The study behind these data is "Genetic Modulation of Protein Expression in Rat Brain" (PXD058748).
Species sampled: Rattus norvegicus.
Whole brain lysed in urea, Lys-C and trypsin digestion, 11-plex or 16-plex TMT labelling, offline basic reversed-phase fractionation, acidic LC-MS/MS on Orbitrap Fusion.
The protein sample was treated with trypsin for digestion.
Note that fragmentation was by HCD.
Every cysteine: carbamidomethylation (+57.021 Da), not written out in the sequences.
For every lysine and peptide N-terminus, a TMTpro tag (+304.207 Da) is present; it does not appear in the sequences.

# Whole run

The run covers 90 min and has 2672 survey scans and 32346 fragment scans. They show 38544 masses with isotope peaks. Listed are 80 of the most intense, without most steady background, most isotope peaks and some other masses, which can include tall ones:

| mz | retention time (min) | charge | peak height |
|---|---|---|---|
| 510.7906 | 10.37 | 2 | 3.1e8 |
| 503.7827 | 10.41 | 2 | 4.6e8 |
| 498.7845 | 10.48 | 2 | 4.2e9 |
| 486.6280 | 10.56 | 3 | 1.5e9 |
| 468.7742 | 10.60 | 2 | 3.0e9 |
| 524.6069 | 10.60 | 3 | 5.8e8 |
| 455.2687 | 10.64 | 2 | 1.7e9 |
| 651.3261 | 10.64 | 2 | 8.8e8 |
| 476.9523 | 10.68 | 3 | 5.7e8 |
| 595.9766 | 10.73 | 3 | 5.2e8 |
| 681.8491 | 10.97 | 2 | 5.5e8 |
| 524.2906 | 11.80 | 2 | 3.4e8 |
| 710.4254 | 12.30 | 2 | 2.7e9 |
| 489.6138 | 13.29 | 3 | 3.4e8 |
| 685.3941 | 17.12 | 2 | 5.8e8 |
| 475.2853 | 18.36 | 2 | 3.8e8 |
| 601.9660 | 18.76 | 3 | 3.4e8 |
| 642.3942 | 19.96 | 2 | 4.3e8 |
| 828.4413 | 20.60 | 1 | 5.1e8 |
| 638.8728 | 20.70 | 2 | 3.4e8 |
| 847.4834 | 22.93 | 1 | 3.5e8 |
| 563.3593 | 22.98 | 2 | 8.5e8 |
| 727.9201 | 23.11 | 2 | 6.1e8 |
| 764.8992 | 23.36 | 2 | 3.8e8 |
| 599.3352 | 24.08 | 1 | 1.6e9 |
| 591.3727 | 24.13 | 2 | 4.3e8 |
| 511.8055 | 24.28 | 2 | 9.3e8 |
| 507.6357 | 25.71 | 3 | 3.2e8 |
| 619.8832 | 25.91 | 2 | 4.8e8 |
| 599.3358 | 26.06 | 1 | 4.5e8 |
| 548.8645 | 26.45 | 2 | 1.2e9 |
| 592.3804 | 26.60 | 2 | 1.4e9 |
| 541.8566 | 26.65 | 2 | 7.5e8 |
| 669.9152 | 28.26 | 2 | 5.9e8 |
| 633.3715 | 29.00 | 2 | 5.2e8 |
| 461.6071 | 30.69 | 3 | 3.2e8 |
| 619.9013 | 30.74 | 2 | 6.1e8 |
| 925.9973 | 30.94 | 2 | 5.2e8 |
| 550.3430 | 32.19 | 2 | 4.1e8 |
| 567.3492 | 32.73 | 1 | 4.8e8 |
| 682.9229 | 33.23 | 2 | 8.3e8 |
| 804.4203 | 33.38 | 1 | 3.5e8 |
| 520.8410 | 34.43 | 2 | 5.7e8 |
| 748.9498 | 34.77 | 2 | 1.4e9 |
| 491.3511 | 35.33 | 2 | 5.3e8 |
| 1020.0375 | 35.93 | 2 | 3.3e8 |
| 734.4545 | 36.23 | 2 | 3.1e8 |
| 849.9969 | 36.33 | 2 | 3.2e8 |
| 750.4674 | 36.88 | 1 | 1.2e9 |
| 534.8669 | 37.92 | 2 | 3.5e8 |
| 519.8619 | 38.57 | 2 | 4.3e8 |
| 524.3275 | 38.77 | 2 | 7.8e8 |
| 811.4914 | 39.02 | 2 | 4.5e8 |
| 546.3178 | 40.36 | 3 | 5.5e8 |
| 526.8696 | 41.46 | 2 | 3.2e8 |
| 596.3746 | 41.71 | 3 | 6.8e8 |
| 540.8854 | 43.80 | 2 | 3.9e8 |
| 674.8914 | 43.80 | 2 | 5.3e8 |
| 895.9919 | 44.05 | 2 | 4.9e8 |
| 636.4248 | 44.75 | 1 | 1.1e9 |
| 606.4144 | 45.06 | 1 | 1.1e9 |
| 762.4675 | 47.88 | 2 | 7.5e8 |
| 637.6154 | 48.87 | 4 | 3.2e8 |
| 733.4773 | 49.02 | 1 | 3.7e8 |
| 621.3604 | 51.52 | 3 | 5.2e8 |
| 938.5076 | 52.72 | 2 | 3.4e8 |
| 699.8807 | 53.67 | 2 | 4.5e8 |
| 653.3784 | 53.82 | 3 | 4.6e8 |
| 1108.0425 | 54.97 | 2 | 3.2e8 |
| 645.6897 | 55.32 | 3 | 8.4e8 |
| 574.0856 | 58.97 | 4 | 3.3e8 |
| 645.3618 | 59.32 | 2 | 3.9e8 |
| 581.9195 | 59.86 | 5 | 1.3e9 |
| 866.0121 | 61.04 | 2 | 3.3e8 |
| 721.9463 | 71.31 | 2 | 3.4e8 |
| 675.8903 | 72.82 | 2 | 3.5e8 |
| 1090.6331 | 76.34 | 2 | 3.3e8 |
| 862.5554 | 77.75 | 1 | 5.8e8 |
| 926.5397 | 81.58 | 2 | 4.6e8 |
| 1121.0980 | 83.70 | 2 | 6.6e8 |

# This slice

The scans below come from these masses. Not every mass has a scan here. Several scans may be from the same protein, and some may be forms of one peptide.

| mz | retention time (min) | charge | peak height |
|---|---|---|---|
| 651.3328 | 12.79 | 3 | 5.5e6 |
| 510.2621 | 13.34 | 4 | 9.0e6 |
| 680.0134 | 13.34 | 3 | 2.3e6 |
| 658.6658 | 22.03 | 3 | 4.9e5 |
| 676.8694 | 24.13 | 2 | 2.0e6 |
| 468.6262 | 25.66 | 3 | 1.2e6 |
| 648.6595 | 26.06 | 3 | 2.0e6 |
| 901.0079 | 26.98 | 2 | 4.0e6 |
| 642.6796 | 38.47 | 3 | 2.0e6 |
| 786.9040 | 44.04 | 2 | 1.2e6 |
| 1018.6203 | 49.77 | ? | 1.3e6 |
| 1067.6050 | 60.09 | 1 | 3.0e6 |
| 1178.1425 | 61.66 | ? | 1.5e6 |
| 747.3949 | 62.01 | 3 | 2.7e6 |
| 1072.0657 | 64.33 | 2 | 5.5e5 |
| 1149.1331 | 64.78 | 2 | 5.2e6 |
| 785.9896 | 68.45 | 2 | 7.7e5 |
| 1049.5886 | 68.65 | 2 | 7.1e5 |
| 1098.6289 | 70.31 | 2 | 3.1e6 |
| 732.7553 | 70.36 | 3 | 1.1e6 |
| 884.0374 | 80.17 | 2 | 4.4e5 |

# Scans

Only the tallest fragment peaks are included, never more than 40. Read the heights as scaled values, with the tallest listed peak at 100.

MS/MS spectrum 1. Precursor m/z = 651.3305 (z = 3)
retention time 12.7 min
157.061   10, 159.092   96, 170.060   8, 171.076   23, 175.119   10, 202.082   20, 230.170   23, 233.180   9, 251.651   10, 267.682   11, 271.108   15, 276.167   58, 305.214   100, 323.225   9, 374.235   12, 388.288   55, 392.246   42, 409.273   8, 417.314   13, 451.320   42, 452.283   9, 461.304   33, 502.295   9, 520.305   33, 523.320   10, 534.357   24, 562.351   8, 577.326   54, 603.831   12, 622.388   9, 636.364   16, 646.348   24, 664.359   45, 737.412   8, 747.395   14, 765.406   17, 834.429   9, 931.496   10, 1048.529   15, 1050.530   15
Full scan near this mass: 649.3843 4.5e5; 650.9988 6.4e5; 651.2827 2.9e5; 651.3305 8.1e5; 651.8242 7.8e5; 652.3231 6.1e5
Possible identities:
#1 SQGSTSNSDWM[+15.9949]K	90%
Peak identities:
451.320 y_1+
392.246 b_1+
520.305 b_2+
577.326 b_3+
664.359 b_4+
765.406 b_5+
534.357 y_2-CH4SO+
502.295 b_2-H2O+
646.348 b_4-H2O+
747.395 b_5-H2O+
834.429 b_6-H2O+
636.364 a_4+
737.412 a_5+
202.082 int(SN)
159.092 imm. W
305.214 tag ion

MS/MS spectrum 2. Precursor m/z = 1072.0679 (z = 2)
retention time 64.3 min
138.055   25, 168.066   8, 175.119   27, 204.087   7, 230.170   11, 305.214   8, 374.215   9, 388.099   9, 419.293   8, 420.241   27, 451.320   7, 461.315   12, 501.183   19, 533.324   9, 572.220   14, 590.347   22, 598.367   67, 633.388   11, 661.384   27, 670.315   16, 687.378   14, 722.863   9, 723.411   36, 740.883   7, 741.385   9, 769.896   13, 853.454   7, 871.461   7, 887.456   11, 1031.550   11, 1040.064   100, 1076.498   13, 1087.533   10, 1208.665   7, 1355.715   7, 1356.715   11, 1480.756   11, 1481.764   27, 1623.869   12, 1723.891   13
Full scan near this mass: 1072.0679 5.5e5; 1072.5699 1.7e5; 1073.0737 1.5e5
Possible identities:
#1 DLGAPQAVAEAELAEAQR	99%
Peak identities:
175.119 y_1+
374.215 y_3+
687.378 y_6+
887.456 y_8+
1087.533 y_10+
1723.891 y_17+
420.241 b_1+
533.324 b_2+
590.347 b_3+
661.384 b_4+
853.454 y_17-H2O++
1623.869 b_14-NH3+
633.388 a_4+
305.214 tag ion

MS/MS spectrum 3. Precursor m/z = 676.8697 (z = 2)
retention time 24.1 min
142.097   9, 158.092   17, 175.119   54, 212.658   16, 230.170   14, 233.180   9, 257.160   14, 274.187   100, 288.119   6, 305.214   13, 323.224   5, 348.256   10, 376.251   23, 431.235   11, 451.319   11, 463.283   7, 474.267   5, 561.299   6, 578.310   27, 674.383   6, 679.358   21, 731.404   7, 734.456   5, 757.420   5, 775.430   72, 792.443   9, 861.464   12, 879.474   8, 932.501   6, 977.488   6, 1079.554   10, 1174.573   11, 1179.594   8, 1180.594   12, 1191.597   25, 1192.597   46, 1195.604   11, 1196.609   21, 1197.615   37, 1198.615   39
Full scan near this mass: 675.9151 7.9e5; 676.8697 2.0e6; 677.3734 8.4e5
Possible identities:
#1 ASDTLSAEVR	99%
Peak identities:
175.119 y_1+
274.187 y_2+
474.267 y_4+
561.299 y_5+
674.383 y_6+
775.430 y_7+
977.488 y_9+
376.251 b_1+
463.283 b_2+
578.310 b_3+
679.358 b_4+
792.443 b_5+
879.474 b_6+
1079.554 b_8+
158.092 y_1-NH3+
257.160 y_2-NH3+
757.420 y_7-H2O+
861.464 b_6-H2O+
932.501 b_7-H2O+
348.256 a_1+
288.119 int(SAE)
305.214 tag ion

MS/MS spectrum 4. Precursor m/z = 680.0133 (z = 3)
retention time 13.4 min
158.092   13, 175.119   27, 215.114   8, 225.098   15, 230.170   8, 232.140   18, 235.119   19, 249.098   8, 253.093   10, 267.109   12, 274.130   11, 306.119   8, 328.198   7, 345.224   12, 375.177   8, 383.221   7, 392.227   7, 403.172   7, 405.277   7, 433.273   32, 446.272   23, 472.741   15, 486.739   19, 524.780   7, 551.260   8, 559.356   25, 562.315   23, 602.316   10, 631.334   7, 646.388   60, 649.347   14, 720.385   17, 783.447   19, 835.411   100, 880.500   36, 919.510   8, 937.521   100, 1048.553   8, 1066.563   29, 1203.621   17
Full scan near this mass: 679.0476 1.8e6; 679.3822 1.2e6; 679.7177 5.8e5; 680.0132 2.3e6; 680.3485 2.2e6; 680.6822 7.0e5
Possible identities:
#1 QESADHEGPHSLTLGR	99%
Peak identities:
175.119 y_1+
232.140 y_2+
345.224 y_3+
446.272 y_4+
559.356 y_5+
646.388 y_6+
783.447 y_7+
392.227 y_7++
880.500 y_8+
937.521 y_9+
1066.563 y_10+
1203.621 y_11+
602.316 y_11++
433.273 b_1+
562.315 b_2+
649.347 b_3+
720.385 b_4+
835.411 b_5+
486.739 b_6++
551.260 b_7++
158.092 y_1-NH3+
215.114 y_2-NH3+
328.198 y_3-NH3+
383.221 y_7-H2O++
919.510 y_9-H2O+
1048.553 y_10-H2O+
524.780 y_10-H2O++
631.334 b_3-H2O+
405.277 a_1+
225.098 int(HS)
235.119 int(PH)
249.098 int(HE-H2O)
253.093 int(DH)
267.109 int(HE)

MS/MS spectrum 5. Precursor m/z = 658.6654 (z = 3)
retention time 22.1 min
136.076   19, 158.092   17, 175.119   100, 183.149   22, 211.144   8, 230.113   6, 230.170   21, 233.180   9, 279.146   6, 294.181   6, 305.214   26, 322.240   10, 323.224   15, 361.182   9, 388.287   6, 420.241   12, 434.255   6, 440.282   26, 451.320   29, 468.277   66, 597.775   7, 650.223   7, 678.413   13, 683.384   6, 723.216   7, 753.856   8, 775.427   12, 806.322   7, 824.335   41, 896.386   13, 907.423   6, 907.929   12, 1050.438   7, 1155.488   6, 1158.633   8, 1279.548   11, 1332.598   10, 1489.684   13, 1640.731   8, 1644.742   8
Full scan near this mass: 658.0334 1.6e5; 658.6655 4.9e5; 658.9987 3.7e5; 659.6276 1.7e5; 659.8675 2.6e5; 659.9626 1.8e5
Possible identities:
#1 YPITQSRPGCYGDR	90%
Peak identities:
175.119 y_1+
824.335 y_7+
753.856 y_13++
468.277 b_1+
678.413 b_3+
158.092 y_1-NH3+
806.322 y_7-H2O+
1050.438 y_9-NH3+
1279.548 y_11-NH3+
1489.684 y_13-NH3+
440.282 a_1+
183.149 int(PI-CO)
211.144 int(PI)
230.113 int(TQ)
650.223 int(PGCYGD)
683.384 int(PITQSR)
136.076 imm. Y
305.214 tag ion

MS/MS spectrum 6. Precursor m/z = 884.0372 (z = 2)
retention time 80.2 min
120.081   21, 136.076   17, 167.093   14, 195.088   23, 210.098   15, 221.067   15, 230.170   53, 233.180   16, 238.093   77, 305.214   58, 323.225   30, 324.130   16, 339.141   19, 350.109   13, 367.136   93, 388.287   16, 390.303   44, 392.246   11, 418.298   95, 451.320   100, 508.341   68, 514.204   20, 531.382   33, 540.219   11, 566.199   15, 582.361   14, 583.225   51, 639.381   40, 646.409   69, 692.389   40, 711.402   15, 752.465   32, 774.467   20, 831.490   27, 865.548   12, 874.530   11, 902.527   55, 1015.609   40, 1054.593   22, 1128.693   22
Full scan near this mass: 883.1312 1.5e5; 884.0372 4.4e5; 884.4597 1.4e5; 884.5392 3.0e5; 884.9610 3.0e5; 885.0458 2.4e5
Possible identities:
#1 LLDQGALLMGK	99%
Peak identities:
451.320 y_1+
508.341 y_2+
639.381 y_3+
752.465 y_4+
865.548 y_5+
418.298 b_1+
531.382 b_2+
646.409 b_3+
774.467 b_4+
831.490 b_5+
902.527 b_6+
1015.609 b_7+
1128.693 b_8+
390.303 a_1+
874.530 a_6+
305.214 tag ion

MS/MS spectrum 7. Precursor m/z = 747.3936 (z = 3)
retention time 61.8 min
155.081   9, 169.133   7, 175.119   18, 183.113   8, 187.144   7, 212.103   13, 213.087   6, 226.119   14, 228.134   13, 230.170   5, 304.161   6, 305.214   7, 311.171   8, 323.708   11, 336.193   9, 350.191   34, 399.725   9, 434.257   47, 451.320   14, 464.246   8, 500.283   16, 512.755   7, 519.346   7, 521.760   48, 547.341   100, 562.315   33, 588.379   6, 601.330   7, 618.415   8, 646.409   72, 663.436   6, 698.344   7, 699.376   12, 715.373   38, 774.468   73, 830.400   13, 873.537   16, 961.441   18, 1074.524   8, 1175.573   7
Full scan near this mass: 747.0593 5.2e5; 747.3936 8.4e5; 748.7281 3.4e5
Possible identities:
#1 ELVQVQTLM[+15.9949]DNMTLER	50%
#2 ELVQVQTLMDNM[+15.9949]TLER	35%
Peak identities (first sequence):
175.119 y_1+
304.161 y_2+
434.257 b_1+
547.341 b_2+
646.409 b_3+
774.468 b_4+
873.537 b_5+
500.283 y_4-H2O+
961.441 y_8-CH4SO+
1074.524 y_9-CH4SO+
1175.573 y_10-CH4SO+
519.346 a_2+
618.415 a_3+
228.134 int(VQ)
305.214 tag ion

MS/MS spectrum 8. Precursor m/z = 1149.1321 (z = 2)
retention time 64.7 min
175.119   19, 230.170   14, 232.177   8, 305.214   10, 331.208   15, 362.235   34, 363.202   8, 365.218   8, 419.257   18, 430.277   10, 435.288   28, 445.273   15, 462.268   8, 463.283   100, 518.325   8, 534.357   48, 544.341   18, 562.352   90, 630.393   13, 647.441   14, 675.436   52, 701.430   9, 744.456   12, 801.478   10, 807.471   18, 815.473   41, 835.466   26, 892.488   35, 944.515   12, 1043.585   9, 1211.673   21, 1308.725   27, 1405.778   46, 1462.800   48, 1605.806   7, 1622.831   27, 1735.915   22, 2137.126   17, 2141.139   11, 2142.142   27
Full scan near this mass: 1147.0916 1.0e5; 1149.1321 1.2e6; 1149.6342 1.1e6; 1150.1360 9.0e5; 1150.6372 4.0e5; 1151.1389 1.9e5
Possible identities:
#1 GTVLCGPPPAVENASLVGVR	99%
Peak identities:
175.119 y_1+
331.208 y_3+
430.277 y_4+
630.393 y_6+
701.430 y_7+
815.473 y_8+
944.515 y_9+
1043.585 y_10+
1211.673 y_12+
1308.725 y_13+
1405.778 y_14+
1462.800 y_15+
1622.831 y_16+
1735.915 y_17+
362.235 b_1+
463.283 b_2+
562.352 b_3+
675.436 b_4+
835.466 b_5+
892.488 b_6+
1605.806 y_16-NH3+
445.273 b_2-H2O+
544.341 b_3-H2O+
435.288 a_2+
534.357 a_3+
647.441 a_4+
807.471 a_5+
363.202 int(PPPA)
365.218 int(PPAV)
462.268 int(PPPAV)
305.214 tag ion

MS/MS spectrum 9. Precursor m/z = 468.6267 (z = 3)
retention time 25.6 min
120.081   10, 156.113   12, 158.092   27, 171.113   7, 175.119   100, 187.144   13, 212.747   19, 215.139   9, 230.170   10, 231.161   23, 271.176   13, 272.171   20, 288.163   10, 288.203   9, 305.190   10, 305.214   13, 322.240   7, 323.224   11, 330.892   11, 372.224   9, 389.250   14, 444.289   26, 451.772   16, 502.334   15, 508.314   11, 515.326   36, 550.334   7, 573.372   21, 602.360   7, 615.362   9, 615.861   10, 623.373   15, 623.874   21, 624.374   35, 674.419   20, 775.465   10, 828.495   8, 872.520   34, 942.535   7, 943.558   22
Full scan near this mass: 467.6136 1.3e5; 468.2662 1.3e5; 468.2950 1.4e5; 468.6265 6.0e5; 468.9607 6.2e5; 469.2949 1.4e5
Possible identities:
#1 RAPTTALTLR	99%
Peak identities:
175.119 y_1+
288.203 y_2+
389.250 y_3+
502.334 y_4+
573.372 y_5+
674.419 y_6+
775.465 y_7+
872.520 y_8+
943.558 y_9+
231.161 b_1++
451.772 b_6++
508.314 b_7++
158.092 y_1-NH3+
271.176 y_2-NH3+
372.224 y_3-NH3+
515.326 b_2-NH3+
187.144 int(LT-CO)
215.139 int(LT)
305.214 tag ion

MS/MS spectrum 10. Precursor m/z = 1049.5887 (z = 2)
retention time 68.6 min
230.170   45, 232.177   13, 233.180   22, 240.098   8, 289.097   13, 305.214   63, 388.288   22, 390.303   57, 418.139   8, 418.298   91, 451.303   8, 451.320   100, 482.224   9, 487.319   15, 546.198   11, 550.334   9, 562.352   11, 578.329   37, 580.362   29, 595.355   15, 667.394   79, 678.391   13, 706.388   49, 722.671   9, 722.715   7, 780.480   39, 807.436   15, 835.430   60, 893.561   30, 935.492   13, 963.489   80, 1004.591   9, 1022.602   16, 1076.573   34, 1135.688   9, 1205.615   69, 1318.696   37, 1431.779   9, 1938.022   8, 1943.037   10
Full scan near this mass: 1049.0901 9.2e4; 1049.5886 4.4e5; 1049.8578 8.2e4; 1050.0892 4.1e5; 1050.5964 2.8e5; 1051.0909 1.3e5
Possible identities:
#1 LCQEQLELLSEK	99%
Peak identities:
451.320 y_1+
580.362 y_2+
667.394 y_3+
780.480 y_4+
893.561 y_5+
1022.602 y_6+
1135.688 y_7+
418.298 b_1+
578.329 b_2+
706.388 b_3+
835.430 b_4+
963.489 b_5+
1076.573 b_6+
1205.615 b_7+
1318.696 b_8+
1431.779 b_9+
562.352 y_2-H2O+
1004.591 y_6-H2O+
390.303 a_1+
550.334 a_2+
678.391 a_3+
807.436 a_4+
935.492 a_5+
289.097 int(CQ)
418.139 int(CQE)
546.198 int(CQEQ)
305.214 tag ion

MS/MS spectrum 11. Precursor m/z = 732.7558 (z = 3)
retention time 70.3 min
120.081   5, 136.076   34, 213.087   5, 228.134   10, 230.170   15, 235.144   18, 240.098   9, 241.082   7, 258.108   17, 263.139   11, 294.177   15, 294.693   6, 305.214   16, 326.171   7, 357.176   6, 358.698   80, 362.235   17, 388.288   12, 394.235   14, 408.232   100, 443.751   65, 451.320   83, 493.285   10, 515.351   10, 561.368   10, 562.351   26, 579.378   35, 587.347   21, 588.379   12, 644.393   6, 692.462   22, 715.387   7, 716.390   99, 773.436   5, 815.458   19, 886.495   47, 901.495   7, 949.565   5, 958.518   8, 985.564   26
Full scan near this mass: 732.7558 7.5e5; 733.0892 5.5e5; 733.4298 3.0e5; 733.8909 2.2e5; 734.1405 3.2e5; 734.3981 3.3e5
Possible identities:
#1 GPQEVAVYVQEIQK	99%
Peak identities:
451.320 y_1+
579.378 y_2+
692.462 y_3+
949.565 y_5+
362.235 b_1+
587.347 b_3+
716.390 b_4+
815.458 b_5+
886.495 b_6+
985.564 b_7+
561.368 y_2-H2O+
562.351 y_2-NH3+
228.134 int(VQ)
235.144 int(VY-CO)
240.098 int(QE-H2O)
258.108 int(QE)
263.139 int(VY)
357.176 int(QEV)
136.076 imm. Y
305.214 tag ion

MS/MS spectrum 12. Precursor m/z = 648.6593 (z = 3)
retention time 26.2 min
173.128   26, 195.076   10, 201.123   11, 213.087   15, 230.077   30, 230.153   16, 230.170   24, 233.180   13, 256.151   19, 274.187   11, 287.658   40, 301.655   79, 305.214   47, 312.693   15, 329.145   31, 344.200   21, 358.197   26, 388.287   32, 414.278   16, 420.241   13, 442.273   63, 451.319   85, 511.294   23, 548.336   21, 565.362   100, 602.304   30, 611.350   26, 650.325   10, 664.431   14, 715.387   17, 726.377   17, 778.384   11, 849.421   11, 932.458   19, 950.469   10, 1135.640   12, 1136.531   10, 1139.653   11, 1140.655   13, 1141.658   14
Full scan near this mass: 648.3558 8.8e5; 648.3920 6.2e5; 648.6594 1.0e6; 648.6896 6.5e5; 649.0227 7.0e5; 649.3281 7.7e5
Possible identities:
#1 HCLLTCEDCK	99%
Peak identities:
451.319 y_1+
611.350 y_2+
726.377 y_3+
442.273 b_1+
602.304 b_2+
301.655 b_2++
715.387 b_3+
358.197 b_3++
414.278 a_1+
305.214 tag ion

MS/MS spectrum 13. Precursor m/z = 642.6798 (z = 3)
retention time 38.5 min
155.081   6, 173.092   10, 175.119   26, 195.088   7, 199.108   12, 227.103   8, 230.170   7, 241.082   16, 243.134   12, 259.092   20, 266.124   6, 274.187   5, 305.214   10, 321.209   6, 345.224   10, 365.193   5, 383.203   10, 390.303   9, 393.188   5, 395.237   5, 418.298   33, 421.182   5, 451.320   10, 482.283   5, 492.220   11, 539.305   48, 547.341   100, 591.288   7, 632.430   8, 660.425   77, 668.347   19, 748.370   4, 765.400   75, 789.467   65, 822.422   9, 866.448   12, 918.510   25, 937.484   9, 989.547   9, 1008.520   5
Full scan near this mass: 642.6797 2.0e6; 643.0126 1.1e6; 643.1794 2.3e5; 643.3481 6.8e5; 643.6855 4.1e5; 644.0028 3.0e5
Possible identities:
#1 LELEEAATPEGHAVR	99%
Peak identities:
175.119 y_1+
274.187 y_2+
345.224 y_3+
482.283 y_4+
539.305 y_5+
668.347 y_6+
765.400 y_7+
383.203 y_7++
866.448 y_8+
937.484 y_9+
1008.520 y_10+
418.298 b_1+
547.341 b_2+
660.425 b_3+
789.467 b_4+
918.510 b_5+
989.547 b_6+
748.370 y_7-NH3+
390.303 a_1+
632.430 a_3+
155.081 int(AT-H2O)
173.092 int(AT)
195.088 int(GH)
199.108 int(TP)
227.103 int(PE)
241.082 int(EE-H2O)
243.134 int(EL)
259.092 int(EE)
266.124 int(GHA)
365.193 int(GHAV)
421.182 int(PEGH)
492.220 int(PEGHA)
591.288 int(PEGHAV)
305.214 tag ion

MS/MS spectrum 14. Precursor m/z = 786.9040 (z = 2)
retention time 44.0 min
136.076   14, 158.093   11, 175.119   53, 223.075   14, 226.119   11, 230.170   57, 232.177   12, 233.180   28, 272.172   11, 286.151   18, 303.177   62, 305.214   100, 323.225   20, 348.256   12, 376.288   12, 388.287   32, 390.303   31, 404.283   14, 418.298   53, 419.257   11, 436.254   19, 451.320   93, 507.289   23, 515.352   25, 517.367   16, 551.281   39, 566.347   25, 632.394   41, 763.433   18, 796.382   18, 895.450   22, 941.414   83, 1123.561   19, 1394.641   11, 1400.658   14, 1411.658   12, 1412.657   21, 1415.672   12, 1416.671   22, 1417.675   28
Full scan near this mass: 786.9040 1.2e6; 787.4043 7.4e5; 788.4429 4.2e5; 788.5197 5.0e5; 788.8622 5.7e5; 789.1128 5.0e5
Possible identities:
#1 LVDMYSAGEQR	99%
Peak identities:
175.119 y_1+
303.177 y_2+
941.414 y_8+
418.298 b_1+
517.367 b_2+
632.394 b_3+
763.433 b_4+
158.093 y_1-NH3+
286.151 y_2-NH3+
390.303 a_1+
136.076 imm. Y
305.214 tag ion

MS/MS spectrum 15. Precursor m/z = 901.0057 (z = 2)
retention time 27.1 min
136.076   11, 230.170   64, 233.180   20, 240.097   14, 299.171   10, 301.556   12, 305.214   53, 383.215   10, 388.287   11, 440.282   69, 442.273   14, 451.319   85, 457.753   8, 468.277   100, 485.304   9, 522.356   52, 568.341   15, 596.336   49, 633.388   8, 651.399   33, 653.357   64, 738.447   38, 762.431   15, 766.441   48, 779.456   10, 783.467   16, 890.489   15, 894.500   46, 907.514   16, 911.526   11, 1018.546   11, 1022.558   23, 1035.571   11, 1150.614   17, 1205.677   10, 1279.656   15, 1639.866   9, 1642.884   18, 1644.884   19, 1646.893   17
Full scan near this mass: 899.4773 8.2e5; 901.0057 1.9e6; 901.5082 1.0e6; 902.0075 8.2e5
Possible identities:
#1 YQGLQQQEAK	99%
Peak identities:
451.319 y_1+
522.356 y_2+
651.399 y_3+
779.456 y_4+
907.514 y_5+
1035.571 y_6+
1205.677 y_8+
468.277 b_1+
596.336 b_2+
653.357 b_3+
766.441 b_4+
894.500 b_5+
1022.558 b_6+
1150.614 b_7+
1279.656 b_8+
633.388 y_3-H2O+
762.431 y_4-NH3+
890.489 y_5-NH3+
1018.546 y_6-NH3+
440.282 a_1+
568.341 a_2+
738.447 a_4+
299.171 int(QGL)
136.076 imm. Y
305.214 tag ion

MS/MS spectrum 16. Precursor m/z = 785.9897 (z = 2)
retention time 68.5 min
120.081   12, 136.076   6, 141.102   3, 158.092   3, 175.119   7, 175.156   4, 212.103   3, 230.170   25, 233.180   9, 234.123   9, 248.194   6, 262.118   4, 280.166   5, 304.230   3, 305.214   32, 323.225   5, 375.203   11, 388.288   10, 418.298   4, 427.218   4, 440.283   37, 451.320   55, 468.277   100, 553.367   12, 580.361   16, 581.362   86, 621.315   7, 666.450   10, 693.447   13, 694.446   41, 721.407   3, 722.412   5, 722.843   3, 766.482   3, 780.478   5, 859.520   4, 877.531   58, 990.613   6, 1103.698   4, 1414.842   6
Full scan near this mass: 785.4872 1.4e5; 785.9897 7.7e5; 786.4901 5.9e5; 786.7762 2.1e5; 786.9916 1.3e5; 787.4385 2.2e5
Possible identities:
#1 YLLPSLEK	99%
Peak identities:
451.320 y_1+
580.361 y_2+
693.447 y_3+
780.478 y_4+
877.531 y_5+
990.613 y_6+
1103.698 y_7+
468.277 b_1+
581.362 b_2+
694.446 b_3+
859.520 y_5-H2O+
440.283 a_1+
553.367 a_2+
666.450 a_3+
427.218 int(PSLE)
136.076 imm. Y
305.214 tag ion

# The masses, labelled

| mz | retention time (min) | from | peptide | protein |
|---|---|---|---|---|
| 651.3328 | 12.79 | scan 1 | SQGSTSNSDWM[+15.9949]K | Map1b |
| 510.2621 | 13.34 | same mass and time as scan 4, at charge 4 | QESADHEGPHSLTLGR | Sptbn4 |
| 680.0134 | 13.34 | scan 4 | QESADHEGPHSLTLGR | Sptbn4 |
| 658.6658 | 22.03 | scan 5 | YPITQSRPGCYGDR | Ncan |
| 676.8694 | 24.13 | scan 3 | ASDTLSAEVR | Sptbn4 |
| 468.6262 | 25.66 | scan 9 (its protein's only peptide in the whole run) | RAPTTALTLR | Shank2 (or a close relative) (rests on one peptide) |
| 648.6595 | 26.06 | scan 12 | HCLLTCEDCK | Ociad2 |
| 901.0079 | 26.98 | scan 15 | YQGLQQQEAK | Eea1 |
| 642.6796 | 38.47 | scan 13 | LELEEAATPEGHAVR | Lama5 |
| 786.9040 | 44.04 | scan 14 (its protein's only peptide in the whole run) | LVDMYSAGEQR | Mxra8 (rests on one peptide) |
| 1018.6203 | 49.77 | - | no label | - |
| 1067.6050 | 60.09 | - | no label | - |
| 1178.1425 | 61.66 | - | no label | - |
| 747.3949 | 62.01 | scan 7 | ELVQVQTLM[+15.9949]DNMTLER (site uncertain) | Eea1 |
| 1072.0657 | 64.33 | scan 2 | DLGAPQAVAEAELAEAQR | Lama5 |
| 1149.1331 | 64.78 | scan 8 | GTVLCGPPPAVENASLVGVR | Ncan |
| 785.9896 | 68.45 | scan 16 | YLLPSLEK | Caap1 |
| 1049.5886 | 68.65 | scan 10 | LCQEQLELLSEK | Caap1 |
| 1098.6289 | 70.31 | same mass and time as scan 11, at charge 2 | GPQEVAVYVQEIQK | Eea1 |
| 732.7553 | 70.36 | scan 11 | GPQEVAVYVQEIQK | Eea1 |
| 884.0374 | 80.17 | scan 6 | LLDQGALLMGK | Qrsl1 |

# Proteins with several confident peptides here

- Scans 2 and 13: 2 peptides of Laminin subunit alpha-5 (Lama5, F1MAN8). These scans cover residues 880-894 and 2328-2345 of its 3713 residues.
- Scans 3 and 4: 2 peptides of Spectrin, beta, non-erythrocytic 4 (Sptbn4, A0A0G2K677). These scans cover residues 2208-2217 and 2314-2329 of its 2609 residues.
- Scans 5 and 8: 2 peptides of Neurocan core protein (Ncan, P55067). These scans cover residues 217-230 and 1152-1171 of its 1257 residues.
- Scans 7, 11 and 15: 3 peptides of Early endosome antigen 1 (Eea1, A0A8I6AIN6). These scans cover residues 263-272, 376-391 and 426-439 of its 1558 residues.
- Scans 10 and 16: 2 peptides of Caspase activity and apoptosis inhibitor 1 (Caap1, G3V6Y7). These scans cover residues 85-92 and 158-169 of its 358 residues.